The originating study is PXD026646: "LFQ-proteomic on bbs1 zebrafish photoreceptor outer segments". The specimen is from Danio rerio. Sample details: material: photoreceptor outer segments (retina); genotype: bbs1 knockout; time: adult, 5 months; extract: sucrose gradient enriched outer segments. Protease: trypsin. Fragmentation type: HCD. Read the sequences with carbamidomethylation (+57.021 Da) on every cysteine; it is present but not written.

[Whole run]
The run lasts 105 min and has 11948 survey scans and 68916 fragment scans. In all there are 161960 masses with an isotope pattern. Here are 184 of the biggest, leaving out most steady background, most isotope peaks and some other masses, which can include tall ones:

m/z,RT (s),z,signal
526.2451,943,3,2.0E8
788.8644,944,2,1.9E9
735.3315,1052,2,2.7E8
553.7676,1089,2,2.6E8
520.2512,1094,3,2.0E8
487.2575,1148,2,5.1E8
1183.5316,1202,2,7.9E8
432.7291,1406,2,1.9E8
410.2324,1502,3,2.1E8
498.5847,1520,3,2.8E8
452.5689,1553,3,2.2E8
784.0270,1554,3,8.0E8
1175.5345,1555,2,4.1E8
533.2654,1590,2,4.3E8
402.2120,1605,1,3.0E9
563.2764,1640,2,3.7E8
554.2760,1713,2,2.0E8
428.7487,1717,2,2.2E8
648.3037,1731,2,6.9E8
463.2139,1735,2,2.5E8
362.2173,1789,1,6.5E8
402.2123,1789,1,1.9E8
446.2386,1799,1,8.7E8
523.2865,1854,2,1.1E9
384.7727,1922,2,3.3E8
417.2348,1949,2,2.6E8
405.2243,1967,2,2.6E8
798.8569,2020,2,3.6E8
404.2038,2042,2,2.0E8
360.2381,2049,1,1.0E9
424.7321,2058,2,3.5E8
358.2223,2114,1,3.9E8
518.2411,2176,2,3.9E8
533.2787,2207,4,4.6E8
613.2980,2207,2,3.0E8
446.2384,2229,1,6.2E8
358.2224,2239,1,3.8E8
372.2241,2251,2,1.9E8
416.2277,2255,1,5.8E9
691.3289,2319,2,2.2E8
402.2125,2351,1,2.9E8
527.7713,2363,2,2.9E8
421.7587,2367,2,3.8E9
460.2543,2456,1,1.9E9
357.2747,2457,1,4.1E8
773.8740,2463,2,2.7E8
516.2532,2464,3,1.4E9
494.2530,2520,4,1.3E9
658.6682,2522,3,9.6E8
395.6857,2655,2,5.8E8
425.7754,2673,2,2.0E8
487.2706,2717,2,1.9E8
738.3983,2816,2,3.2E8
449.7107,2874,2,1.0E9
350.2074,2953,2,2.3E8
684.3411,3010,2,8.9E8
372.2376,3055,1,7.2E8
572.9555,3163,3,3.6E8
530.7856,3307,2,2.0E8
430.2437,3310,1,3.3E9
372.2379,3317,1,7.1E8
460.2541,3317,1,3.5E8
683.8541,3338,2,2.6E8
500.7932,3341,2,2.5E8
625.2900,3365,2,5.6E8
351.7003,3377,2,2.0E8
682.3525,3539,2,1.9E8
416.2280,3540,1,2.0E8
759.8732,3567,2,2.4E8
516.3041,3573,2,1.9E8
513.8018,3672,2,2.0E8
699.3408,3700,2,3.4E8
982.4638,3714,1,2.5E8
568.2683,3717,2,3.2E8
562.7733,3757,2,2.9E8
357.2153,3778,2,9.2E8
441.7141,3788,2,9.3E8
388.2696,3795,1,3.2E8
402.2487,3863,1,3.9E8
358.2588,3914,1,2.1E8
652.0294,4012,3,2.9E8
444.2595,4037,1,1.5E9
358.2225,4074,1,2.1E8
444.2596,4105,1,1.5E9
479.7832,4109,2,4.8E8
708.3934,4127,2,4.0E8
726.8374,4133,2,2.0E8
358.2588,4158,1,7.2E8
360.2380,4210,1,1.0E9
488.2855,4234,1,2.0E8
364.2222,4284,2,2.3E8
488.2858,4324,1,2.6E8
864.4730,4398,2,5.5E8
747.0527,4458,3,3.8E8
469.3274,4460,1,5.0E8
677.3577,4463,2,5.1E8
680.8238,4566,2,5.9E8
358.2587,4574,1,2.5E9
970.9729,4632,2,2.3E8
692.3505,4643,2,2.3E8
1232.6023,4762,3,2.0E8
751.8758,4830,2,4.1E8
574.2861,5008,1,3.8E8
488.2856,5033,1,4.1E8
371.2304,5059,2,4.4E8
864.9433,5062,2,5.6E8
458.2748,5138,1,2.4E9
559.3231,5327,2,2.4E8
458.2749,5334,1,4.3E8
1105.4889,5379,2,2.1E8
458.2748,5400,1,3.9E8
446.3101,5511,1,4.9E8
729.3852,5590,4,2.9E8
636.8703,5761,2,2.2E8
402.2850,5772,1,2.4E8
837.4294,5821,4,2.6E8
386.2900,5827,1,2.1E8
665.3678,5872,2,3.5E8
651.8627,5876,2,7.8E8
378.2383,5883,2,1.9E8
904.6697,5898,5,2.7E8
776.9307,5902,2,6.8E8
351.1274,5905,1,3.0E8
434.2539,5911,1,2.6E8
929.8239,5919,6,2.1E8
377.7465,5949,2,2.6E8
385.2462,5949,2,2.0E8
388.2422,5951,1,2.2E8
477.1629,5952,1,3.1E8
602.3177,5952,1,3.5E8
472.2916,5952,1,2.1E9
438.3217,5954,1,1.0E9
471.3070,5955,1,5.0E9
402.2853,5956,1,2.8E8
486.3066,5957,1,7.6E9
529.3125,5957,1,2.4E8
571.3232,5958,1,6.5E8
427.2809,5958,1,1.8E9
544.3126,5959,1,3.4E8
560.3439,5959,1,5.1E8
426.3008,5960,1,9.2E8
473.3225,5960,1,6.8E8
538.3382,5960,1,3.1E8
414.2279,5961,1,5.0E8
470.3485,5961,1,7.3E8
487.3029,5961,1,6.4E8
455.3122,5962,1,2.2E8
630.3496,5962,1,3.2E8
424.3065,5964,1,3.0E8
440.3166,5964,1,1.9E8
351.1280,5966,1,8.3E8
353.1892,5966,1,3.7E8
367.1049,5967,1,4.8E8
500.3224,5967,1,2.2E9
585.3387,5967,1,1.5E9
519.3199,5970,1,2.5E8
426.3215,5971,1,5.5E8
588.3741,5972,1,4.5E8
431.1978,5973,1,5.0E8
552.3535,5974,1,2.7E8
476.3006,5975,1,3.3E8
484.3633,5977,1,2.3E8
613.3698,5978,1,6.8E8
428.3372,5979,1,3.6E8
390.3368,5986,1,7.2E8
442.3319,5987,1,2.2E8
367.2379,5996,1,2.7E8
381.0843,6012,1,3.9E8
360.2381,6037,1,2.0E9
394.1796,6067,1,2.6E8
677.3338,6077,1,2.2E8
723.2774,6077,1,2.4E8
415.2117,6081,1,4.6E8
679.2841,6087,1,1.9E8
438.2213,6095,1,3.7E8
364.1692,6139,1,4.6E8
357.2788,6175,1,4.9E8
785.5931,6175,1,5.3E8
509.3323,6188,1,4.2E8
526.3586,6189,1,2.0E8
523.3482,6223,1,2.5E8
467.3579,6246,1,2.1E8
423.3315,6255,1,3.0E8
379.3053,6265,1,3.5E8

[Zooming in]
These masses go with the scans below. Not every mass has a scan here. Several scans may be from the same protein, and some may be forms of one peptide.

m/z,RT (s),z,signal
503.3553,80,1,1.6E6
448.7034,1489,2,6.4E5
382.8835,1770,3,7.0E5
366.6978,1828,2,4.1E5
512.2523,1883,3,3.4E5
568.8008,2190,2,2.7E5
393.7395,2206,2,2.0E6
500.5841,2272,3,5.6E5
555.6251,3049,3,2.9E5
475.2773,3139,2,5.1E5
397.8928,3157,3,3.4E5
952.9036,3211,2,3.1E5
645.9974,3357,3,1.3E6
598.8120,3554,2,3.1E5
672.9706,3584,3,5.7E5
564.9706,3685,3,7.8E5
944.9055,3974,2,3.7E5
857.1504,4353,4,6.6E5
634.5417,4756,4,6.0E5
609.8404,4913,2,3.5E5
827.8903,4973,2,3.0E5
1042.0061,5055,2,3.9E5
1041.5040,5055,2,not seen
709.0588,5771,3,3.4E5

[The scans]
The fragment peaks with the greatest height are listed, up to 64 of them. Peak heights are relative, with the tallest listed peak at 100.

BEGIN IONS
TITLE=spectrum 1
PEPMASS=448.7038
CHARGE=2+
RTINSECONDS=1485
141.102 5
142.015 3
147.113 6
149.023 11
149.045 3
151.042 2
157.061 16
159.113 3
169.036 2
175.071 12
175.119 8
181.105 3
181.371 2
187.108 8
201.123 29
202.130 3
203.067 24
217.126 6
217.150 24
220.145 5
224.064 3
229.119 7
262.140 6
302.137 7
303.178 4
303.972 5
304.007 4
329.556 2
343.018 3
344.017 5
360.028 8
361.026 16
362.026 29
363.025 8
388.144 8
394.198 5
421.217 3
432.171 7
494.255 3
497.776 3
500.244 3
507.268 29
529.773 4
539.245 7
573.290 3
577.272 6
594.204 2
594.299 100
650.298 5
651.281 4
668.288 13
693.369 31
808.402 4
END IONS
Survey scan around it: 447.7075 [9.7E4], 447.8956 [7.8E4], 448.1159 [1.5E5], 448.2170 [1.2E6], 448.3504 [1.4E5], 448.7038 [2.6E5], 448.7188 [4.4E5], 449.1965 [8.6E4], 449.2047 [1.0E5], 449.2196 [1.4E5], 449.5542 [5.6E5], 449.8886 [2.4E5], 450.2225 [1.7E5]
Annotation: y1 (147.113), a2 (201.123), b2 (229.119), y2 (262.140), y4 (539.245), y5 (668.288)
Putative peptide: DLENYDK - fairly high, 85%

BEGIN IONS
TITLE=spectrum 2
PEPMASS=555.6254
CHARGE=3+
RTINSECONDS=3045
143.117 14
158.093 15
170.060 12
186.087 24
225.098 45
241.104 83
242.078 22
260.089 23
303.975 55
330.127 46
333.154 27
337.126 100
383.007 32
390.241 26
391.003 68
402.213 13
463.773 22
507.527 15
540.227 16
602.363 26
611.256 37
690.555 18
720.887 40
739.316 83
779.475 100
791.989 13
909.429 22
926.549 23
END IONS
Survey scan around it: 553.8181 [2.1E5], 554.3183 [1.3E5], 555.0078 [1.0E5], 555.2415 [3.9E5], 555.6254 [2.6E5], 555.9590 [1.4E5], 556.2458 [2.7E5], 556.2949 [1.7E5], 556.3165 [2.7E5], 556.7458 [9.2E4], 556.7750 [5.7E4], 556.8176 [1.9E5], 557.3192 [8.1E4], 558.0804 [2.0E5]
Annotation: nothing assigned
Putative peptide: not identified

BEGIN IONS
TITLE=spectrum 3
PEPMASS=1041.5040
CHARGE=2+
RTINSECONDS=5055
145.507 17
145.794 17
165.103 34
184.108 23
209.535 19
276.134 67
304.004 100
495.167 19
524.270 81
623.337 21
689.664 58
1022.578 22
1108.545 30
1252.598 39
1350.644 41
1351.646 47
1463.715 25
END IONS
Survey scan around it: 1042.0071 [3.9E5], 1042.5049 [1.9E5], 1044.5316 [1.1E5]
Annotation: b2 (276.134), y4 (524.270), y5 (623.337), y9 (1108.545), y11 (1350.644), y11 13C (1351.646), y12 (1463.715)
Putative peptide: FQVDELNQDEQLVTFEK - fairly high, 90%

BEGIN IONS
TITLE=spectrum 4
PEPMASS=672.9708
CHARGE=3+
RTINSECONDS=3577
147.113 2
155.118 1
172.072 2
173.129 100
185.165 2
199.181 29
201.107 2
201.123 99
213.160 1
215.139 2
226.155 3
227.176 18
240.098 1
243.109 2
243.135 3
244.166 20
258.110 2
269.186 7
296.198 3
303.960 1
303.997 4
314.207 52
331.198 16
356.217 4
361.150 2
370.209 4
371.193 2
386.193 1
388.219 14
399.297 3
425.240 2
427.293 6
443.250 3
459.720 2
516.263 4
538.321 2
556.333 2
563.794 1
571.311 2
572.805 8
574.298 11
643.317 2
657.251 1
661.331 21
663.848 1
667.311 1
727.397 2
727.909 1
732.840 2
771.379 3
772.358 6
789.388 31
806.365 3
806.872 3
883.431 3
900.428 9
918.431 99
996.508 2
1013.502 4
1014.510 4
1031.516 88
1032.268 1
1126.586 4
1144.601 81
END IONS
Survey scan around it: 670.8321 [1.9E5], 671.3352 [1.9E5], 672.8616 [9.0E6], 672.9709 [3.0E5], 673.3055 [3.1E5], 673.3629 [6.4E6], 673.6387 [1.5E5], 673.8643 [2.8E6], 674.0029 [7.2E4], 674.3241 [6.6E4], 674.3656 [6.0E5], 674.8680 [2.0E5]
Annotation: y1 (147.113), b2 (172.072), b3 (243.109), y11 2+ (667.311), y12 2+ (732.840), y13 2+ (806.365), y13 2+ 13C (806.872)
Putative peptide: GNAYFMQEDLEESAERK - fairly high, 90%
Further peaks fit a co-eluting peptide: TVIIEQSWGSPK (2+), giving b2 (201.123), y2 (244.166), b3 (314.207), y3 (331.198), y4 (388.219), b4 (427.293), b5 (556.333), y5 (574.298), y6 (661.331), y7 (789.388), y8 (918.431), y9 (1031.516), y10 (1144.601)

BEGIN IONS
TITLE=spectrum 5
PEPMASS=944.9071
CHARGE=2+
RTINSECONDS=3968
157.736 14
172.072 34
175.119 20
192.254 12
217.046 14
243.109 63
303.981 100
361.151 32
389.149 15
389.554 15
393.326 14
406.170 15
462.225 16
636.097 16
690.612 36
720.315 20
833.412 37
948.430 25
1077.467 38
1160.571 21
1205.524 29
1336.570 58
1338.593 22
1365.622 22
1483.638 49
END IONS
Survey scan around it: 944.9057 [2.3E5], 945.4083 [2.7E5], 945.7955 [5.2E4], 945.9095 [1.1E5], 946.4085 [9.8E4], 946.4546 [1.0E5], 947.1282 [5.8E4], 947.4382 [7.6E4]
Annotation: b2 (172.072), y1 (175.119), b3 (243.109), b4-NH3 (389.149), b4 (406.170), y4 (462.225), y6 (720.315), y8 (948.430), y9 (1077.467), y10 (1205.524), y11 (1336.570), y12 (1483.638)
Putative peptide: GNAYFMQEDLEESAER - high, 99%

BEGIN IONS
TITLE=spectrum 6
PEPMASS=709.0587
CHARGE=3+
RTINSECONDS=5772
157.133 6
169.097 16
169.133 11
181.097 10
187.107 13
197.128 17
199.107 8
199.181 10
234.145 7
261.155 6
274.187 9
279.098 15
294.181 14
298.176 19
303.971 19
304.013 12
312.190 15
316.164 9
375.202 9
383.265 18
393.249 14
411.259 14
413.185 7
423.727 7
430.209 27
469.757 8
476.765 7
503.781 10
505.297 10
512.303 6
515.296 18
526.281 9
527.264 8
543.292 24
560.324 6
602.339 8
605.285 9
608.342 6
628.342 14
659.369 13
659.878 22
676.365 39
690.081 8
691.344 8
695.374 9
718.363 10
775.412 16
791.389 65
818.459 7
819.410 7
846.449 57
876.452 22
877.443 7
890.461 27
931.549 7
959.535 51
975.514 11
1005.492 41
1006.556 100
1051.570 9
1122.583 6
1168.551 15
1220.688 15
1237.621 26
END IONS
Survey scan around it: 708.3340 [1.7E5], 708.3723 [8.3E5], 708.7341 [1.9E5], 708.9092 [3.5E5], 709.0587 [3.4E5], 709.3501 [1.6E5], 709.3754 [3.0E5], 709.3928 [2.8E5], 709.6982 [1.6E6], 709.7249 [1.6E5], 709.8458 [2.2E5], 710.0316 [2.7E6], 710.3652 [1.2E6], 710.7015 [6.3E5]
Annotation: y2 (274.187), y8-NH3 2+ (430.209), b9 2+ (476.765), y5 (605.285), y6 (718.363), y7 (819.410), y8 (876.452), y9 (975.514), y19 2+ (1006.556), b10 (1051.570)
Putative peptide: LPGRENLTAVVVGTITDDVR - fairly high, 90%
Further peaks fit a co-eluting peptide: KLEWAFALYDVDGNGTISK (3+), giving y2 (234.145), y5 (505.297), b5 (628.342), y7 (676.365), b6 (775.412), y8 (791.389), b7 (846.449), y9 (890.461), b8 (959.535), y11 (1168.551), b10 (1237.621)

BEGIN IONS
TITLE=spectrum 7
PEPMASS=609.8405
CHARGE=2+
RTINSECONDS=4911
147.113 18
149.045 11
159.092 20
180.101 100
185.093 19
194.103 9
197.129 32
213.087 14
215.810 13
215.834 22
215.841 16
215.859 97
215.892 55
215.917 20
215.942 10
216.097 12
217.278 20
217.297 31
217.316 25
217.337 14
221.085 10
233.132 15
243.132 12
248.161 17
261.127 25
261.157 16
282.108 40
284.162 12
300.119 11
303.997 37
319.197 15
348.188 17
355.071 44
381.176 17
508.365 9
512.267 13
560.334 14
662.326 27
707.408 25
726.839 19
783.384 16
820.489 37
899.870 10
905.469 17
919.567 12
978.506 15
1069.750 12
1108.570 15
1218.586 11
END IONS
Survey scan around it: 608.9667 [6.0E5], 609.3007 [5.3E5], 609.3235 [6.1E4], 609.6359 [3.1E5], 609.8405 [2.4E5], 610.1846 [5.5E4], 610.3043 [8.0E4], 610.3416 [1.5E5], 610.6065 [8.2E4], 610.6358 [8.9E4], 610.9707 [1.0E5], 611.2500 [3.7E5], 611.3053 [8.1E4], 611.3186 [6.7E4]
Annotation: y1 (147.113), a2 (185.093), b2 (213.087), y2 (261.157), b3-H2O (282.108), int(PSV) (284.162), b3 (300.119), y3 (348.188), b4-H2O (381.176), b5 (512.267), y5 (560.334), y6 (707.408), y7 (820.489), y8 (919.567)
Putative peptide: DPSVLFIVSNK - high, 99%

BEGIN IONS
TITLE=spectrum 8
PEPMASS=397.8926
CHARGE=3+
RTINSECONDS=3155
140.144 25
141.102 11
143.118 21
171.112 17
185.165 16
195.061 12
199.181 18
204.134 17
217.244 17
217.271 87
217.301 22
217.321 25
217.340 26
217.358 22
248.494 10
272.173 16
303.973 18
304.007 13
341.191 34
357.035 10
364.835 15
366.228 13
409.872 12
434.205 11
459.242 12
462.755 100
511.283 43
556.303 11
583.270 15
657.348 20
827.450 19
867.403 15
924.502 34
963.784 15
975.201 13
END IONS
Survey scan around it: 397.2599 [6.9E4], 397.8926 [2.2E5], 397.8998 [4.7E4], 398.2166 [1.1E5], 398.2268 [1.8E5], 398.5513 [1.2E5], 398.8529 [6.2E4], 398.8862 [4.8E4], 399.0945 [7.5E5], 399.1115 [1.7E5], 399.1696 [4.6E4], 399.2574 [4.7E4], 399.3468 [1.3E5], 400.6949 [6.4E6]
Annotation: a2 (143.118), b2 (171.112), y2 (272.173), y9 3+ (341.191), y8 2+ (462.755), y9 2+ (511.283), y4 (556.303), y5 (657.348), y7 (827.450), y8 (924.502)
Putative peptide: VAPPGLTHFPR - high, 99%

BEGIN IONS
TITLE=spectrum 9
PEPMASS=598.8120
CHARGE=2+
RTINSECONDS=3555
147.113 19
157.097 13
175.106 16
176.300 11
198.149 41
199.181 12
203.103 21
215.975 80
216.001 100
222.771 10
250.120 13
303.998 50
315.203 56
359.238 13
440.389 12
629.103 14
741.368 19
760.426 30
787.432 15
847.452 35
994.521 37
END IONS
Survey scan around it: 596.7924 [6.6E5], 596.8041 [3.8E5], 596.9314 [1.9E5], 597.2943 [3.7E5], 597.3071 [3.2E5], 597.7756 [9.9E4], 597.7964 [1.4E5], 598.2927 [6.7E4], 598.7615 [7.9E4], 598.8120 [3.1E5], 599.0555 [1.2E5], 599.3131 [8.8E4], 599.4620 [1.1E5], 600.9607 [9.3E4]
Annotation: y1 (147.113), a2 (175.106), b2 (203.103), y7 (760.426), y8 (847.452), y9 (994.521)
Putative peptide: TTFSGLQDLSK - fairly high, 90%

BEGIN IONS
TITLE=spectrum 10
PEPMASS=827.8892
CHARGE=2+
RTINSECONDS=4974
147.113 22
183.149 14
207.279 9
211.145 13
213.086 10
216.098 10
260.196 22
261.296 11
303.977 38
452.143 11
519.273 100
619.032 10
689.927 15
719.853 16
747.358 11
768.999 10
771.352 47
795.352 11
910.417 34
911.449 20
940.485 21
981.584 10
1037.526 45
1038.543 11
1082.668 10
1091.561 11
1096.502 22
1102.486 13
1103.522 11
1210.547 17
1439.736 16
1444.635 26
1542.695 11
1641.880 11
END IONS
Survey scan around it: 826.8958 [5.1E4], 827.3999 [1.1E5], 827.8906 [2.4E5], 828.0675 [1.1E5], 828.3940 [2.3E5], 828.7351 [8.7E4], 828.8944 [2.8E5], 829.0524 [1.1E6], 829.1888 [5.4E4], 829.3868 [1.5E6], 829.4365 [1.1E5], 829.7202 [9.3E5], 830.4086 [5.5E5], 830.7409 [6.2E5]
Annotation: y1 (147.113), a2 (183.149), b2 (211.145), y2 (260.196), y6 (747.358), y12 2+ (771.352), int(PSFNWY) (795.352), y7 (910.417), y8 (1096.502), y9 (1210.547), y11 (1444.635)
Putative peptide: IPSFNWYEDQDIK - high, 99%

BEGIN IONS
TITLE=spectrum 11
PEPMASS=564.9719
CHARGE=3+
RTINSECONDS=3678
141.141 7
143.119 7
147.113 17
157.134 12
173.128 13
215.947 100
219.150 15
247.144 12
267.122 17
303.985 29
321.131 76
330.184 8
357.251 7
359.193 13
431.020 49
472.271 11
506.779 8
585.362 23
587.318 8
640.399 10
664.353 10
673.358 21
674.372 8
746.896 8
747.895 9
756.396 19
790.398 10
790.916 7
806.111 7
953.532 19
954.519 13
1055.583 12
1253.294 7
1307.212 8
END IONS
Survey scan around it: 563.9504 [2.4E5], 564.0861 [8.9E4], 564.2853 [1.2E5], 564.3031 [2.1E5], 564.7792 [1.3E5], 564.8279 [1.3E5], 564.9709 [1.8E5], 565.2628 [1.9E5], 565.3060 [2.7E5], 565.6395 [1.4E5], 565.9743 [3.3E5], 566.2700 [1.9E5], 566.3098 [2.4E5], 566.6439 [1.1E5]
Annotation: y1 (147.113), a2 (173.128), b3-H2O (330.184), y3 (357.251), y11-H2O 2+ (587.318), y6 (640.399), y13-H2O 2+ (664.353), y13 2+ (673.358), y14 2+ (746.896), y15 2+ (790.398), y9 (953.532)
Putative peptide: ISFPGHTPSEPVSPLK - fairly high, 90%

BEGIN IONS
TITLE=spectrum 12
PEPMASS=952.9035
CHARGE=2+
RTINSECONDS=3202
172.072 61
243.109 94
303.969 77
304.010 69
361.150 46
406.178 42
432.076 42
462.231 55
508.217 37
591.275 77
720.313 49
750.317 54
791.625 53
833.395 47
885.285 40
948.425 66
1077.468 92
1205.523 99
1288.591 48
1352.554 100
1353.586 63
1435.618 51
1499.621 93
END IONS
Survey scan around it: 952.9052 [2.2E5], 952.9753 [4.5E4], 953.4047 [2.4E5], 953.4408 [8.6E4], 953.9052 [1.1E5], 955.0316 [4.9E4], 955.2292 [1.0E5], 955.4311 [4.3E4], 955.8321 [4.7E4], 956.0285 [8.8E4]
Relative to scan 5, this peptide measures about 15.99 Da heavier. Recurring here: that scan's b2, b3, b4, y4, y6, y8, y9 and y10. Shifted by that mass: that scan's y11 to 1352.554, y12 to 1499.621.
Annotation: b2 (172.072), b3 (243.109), b4 (406.178), y4 (462.231), y5 (591.275), y6 (720.313), y12 2+ (750.317), y7 (833.395), y8 (948.425), y9 (1077.468), y10 (1205.523), y11 (1352.554), y12 (1499.621)
Putative peptide: GNAYFM[Oxidation]QEDLEESAER - high, 99%

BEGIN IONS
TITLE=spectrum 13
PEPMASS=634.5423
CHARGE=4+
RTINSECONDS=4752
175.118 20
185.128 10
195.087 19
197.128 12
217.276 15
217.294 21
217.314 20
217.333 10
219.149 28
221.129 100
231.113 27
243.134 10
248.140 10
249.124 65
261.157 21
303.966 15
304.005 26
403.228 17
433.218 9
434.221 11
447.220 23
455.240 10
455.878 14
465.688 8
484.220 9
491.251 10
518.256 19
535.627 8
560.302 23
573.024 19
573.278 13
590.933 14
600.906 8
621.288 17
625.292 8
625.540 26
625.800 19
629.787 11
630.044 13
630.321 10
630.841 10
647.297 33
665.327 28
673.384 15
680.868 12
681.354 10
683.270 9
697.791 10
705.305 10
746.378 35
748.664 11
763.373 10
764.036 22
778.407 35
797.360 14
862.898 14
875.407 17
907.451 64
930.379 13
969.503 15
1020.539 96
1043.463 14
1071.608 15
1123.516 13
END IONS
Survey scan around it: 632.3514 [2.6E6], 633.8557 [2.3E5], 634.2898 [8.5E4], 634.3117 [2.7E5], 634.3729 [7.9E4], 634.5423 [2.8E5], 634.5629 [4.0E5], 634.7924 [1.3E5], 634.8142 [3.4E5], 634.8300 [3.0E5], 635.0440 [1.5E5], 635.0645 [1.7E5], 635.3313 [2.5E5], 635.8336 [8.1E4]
Annotation: y1 (175.118), a2 (248.140), y3 (403.228), y4 (518.256), precursor-H2O 4+ (629.787), y5 (647.297), b11-NH3 2+ (697.791), y7 (875.407), y9 (1123.516)
Putative peptide: QFEYLNHMNPHTFEVEDLDR picked at isotope +1 - fairly high, 90%

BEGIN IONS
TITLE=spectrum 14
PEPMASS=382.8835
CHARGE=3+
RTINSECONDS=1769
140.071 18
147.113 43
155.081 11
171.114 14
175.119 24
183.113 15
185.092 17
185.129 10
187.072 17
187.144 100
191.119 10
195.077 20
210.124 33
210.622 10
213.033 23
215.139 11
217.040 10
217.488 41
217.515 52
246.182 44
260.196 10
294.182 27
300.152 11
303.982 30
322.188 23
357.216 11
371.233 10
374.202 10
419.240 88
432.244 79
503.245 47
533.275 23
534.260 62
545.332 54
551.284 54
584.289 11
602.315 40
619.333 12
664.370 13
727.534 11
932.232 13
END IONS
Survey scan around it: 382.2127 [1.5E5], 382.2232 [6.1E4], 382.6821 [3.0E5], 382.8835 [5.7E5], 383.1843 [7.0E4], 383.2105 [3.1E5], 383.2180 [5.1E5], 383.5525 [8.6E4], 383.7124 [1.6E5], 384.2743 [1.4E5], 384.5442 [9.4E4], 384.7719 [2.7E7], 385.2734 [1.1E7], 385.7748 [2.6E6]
Annotation: y1 (147.113), y2 (246.182), y3-H2O (357.216), b4 (374.202), y4 (432.244), b5 (503.245), y5 (545.332), b6 (602.315)
Putative peptide: KGSTEVLGEVK - high, 99%

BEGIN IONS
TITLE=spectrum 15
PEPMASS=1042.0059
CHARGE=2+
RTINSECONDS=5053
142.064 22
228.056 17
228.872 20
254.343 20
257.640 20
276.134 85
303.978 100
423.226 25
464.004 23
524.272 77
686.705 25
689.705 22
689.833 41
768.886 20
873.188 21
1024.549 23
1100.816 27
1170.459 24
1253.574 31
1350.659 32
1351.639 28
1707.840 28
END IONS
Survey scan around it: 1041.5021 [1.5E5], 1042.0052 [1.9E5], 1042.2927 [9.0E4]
Annotation: b2 (276.134), y3 (423.226), y4 (524.272), y11 (1350.659), y14 (1707.840)
Putative peptide: FQVDELNQDEQLVTFEK picked at isotope +1 - fairly high, 90%

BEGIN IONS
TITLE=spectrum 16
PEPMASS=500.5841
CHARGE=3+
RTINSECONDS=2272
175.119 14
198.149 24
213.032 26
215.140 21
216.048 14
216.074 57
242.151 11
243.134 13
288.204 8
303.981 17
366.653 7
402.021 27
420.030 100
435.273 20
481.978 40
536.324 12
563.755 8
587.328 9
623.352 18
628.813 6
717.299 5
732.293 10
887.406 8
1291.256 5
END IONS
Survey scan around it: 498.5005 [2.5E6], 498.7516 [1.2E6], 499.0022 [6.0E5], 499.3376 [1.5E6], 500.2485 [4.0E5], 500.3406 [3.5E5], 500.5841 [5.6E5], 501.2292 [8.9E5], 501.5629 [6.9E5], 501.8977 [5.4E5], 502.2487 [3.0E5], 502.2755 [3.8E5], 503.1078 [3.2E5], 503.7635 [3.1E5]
Annotation: y1 (175.119), a2 (215.140), b2 (243.134), y9-NH3 2+ (563.755), y10 2+ (628.813), y5 (717.299), y7 (887.406)
Putative peptide: IELQQAVEHM[Oxidation]ER picked at isotope +1 - medium, 75%

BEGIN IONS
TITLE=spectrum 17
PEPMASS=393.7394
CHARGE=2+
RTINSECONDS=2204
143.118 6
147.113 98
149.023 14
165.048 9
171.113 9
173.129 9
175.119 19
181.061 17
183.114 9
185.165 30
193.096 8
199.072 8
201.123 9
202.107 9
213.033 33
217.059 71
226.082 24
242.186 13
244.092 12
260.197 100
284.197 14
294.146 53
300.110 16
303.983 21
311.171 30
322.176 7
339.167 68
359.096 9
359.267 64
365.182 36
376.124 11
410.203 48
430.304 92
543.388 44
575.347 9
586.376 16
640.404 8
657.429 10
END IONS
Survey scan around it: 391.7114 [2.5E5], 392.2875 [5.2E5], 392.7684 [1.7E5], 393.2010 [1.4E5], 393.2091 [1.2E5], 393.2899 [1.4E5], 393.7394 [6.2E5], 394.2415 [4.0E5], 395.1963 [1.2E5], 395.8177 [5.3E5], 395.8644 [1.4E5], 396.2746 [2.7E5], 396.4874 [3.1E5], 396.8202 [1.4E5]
Annotation: int(AV-CO) (143.118), y1 (147.113), int(AV) (171.113), b2-H2O (226.082), y2-H2O (242.186), b2 (244.092), y2 (260.197), int(LAV) (284.197), b3-H2O (339.167), y3 (359.267), b4-H2O (410.203), y4 (430.304), y5 (543.388), y6-NH3 (640.404), y6 (657.429)
Putative peptide: ENLAVIK - high, 99%

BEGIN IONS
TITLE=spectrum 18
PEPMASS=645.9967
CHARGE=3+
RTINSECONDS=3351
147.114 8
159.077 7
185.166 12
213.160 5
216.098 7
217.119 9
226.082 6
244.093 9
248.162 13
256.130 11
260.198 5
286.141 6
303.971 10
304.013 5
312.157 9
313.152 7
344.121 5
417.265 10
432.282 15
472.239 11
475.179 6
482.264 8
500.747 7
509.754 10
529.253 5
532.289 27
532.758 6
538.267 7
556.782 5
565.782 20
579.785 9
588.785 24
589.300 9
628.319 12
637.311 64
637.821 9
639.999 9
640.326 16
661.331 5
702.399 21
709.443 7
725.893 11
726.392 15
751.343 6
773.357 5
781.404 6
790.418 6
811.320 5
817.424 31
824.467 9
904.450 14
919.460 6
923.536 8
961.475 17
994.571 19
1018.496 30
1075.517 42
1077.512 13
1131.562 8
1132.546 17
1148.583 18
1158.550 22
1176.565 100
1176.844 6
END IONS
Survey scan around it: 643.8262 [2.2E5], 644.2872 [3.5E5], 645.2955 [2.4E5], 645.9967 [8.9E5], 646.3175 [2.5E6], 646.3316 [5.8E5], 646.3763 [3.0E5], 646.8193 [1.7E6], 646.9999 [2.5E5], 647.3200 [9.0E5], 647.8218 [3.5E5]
Annotation: y1 (147.114), a2 (216.098), b2-H2O (226.082), b2 (244.093), y2 (260.198), precursor-H2O 3+ (639.999), precursor-NH3 3+ (640.326), y6 (709.443), y14 2+ (725.893), y14 2+ 13C (726.392), b15-H2O 2+ (773.357), y15-H2O 2+ (781.404), y15 2+ (790.418), b8-H2O (811.320), y7 (824.467), y17 2+ (904.450), y8 (923.536), y9 (994.571)
Putative peptide: QDIEGGNDIAVDHQALLK - high, 99%

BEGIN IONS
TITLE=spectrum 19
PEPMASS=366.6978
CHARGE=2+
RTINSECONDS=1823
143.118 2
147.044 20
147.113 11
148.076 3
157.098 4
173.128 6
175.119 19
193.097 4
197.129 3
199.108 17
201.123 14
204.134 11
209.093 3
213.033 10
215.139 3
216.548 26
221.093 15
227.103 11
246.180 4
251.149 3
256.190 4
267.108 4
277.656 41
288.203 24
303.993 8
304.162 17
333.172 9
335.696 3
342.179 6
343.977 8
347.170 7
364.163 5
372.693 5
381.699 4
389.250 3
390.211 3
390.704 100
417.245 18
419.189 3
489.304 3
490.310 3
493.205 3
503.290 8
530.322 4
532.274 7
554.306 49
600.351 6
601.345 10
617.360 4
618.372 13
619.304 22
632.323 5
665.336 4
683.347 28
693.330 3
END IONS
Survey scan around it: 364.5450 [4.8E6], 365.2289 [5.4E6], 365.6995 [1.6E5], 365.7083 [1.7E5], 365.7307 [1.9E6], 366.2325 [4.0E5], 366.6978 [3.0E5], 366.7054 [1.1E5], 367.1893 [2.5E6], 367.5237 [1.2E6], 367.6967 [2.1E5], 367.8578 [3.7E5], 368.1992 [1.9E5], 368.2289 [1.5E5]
Annotation: nothing assigned
Putative peptide: unidentified

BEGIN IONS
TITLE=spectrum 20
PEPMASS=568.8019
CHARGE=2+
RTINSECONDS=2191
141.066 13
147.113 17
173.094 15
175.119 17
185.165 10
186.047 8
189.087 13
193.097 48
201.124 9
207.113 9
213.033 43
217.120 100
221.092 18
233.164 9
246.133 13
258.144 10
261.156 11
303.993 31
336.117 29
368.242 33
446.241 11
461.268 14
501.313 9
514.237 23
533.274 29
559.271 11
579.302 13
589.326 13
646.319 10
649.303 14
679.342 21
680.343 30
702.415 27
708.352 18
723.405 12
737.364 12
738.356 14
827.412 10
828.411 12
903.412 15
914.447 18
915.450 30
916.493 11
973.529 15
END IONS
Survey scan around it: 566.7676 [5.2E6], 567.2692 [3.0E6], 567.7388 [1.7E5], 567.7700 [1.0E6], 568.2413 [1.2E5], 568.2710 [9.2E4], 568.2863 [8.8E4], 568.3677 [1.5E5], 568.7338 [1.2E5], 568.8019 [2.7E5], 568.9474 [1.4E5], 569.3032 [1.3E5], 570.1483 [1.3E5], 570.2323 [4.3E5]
Annotation: y1 (147.113), a2 (193.097), b2 (221.092), y2 (261.156), b3 (336.117), y4 (461.268), y5 (589.326), y6 (702.415), y8 (916.493), y9 (973.529)
Putative peptide: YGDVIQTVNK - high, 99%

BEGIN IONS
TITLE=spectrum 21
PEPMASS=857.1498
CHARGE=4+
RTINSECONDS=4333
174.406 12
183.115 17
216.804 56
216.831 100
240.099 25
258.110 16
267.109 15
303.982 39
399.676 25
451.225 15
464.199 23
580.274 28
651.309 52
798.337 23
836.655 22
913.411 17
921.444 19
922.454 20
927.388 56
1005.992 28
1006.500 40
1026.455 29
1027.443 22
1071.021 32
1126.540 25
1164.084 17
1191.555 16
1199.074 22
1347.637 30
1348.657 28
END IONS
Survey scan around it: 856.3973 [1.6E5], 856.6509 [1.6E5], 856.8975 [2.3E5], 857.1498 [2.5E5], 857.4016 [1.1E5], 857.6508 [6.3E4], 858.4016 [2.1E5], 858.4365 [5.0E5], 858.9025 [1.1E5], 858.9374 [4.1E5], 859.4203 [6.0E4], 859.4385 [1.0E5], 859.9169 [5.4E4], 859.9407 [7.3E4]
Annotation: b2 (267.109), b7 2+ (399.676), b4 (451.225), b8 2+ (464.199), b5 (580.274), b6 (651.309), b7 (798.337), b8 (927.388), y17 2+ (1005.992), y17 2+ 13C (1006.500), b9 (1026.455), y20 2+ (1199.074), y11 (1347.637)
Putative peptide: HELAEAM[Oxidation]EVEQEGLVEHQPLEQDDLNFEK picked at isotope +3 - fairly high, 90%

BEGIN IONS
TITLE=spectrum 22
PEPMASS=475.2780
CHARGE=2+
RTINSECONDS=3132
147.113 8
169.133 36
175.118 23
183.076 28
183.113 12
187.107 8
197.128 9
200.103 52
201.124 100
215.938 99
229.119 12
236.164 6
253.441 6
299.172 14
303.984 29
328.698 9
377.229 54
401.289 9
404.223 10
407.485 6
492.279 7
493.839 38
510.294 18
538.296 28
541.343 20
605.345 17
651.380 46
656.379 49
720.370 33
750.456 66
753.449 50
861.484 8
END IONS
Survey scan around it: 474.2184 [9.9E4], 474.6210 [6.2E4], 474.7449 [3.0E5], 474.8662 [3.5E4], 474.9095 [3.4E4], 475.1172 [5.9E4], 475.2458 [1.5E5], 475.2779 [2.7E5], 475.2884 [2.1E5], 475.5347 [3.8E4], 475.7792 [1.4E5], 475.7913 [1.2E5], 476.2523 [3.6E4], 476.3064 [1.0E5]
Annotation: y1 (175.118), b2-NH3 (183.076), b2 (200.103), b3 (299.172), y4 (538.296), y5 (651.380), y6 (750.456), y7-NH3 (861.484)
Putative peptide: AQVISLYR - high, 98%

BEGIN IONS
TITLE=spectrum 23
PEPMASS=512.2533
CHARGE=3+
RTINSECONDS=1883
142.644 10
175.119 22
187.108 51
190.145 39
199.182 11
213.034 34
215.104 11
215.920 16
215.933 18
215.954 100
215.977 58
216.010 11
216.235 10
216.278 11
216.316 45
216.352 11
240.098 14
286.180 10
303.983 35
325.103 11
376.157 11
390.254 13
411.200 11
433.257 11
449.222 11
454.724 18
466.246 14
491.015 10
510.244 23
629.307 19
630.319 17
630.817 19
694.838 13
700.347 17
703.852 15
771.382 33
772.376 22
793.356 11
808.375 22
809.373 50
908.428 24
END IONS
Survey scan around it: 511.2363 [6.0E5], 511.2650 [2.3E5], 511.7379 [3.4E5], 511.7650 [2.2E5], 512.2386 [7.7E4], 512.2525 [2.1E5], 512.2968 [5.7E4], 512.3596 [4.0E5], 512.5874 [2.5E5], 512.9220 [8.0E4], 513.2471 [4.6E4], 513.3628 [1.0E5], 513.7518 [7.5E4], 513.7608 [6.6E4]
Annotation: y1 (175.119), b3-H2O (240.098), y3-NH3 (449.222), y7 2+ (454.724), y3 (466.246), y8-NH3 2+ (510.244), y4 (629.307), y10-NH3 2+ (630.817), y11-H2O 2+ (694.838), y5 (700.347), y11 2+ (703.852), y6 (771.382), y7 (908.428)
Putative peptide: GAEQLQHAAYYQR - high, 99%

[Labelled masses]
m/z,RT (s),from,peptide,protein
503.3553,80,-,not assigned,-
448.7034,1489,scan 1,DLENYDK,nucb2a
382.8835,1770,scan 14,KGSTEVLGEVK,atp1b4
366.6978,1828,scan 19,not assigned,-
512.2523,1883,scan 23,GAEQLQHAAYYQR,stx12l
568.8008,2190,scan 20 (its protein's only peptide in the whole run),YGDVIQTVNK,tctn1 (rests on one peptide)
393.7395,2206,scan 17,ENLAVIK,lyrm4
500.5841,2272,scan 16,IELQQAVEHM[Oxidation]ER picked at isotope +1 (uncertain),"nucb2a, if the peptide is right"
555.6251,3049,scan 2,not assigned,-
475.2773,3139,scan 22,AQVISLYR,lyrm4
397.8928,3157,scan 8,VAPPGLTHFPR,a variant or close relative of atp1b4
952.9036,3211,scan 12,GNAYFM[Oxidation]QEDLEESAER,atp1b4
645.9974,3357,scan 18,QDIEGGNDIAVDHQALLK,nucb2a
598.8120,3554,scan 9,TTFSGLQDLSK,abca7
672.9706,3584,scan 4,GNAYFMQEDLEESAERK,atp1b4
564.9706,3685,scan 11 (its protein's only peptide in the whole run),ISFPGHTPSEPVSPLK,gorasp2 (rests on one peptide)
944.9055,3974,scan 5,GNAYFMQEDLEESAER,atp1b4
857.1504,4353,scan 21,HELAEAM[Oxidation]EVEQEGLVEHQPLEQDDLNFEK picked at isotope +3,atp1b4
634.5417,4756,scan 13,QFEYLNHMNPHTFEVEDLDR picked at isotope +1,nucb2a
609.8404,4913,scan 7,DPSVLFIVSNK,abca7
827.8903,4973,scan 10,IPSFNWYEDQDIK,abca7
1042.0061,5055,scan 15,FQVDELNQDEQLVTFEK picked at isotope +1,stx12l
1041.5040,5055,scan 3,FQVDELNQDEQLVTFEK,stx12l
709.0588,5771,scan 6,LPGRENLTAVVVGTITDDVR,rpl18

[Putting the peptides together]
- Scans 1, 13 and 18: 3 peptides of Nucleobindin-2a isoform X1 (nucb2a, A0AC58FXX9). These scans cover residues 121-158 and 166-172 of its 497 residues. Scan 16 may belong here too.
- Scans 3, 15 and 23: 2 peptides of Syntaxin-12 (stx12l, A0ACD6B5F7). These scans cover residues 167-183 and 256-268 of its 297 residues.
- Scans 4, 5, 8, 12, 14 and 21: 5 peptides of Sodium/potassium-transporting ATPase subunit beta (atp1b4, E7F9R1) or of its close relatives.
- Scans 7, 9 and 10: 3 peptides of P-type phospholipid transporter (abca7, A0A8M3B3V5). These scans cover residues 120-130, 328-340 and 2312-2322 of its 2328 residues.
- Scans 17 and 22: 2 peptides of LYR motif-containing protein 4 (lyrm4, B8JLQ0). These scans cover residues 7-14 and 61-67 of its 89 residues.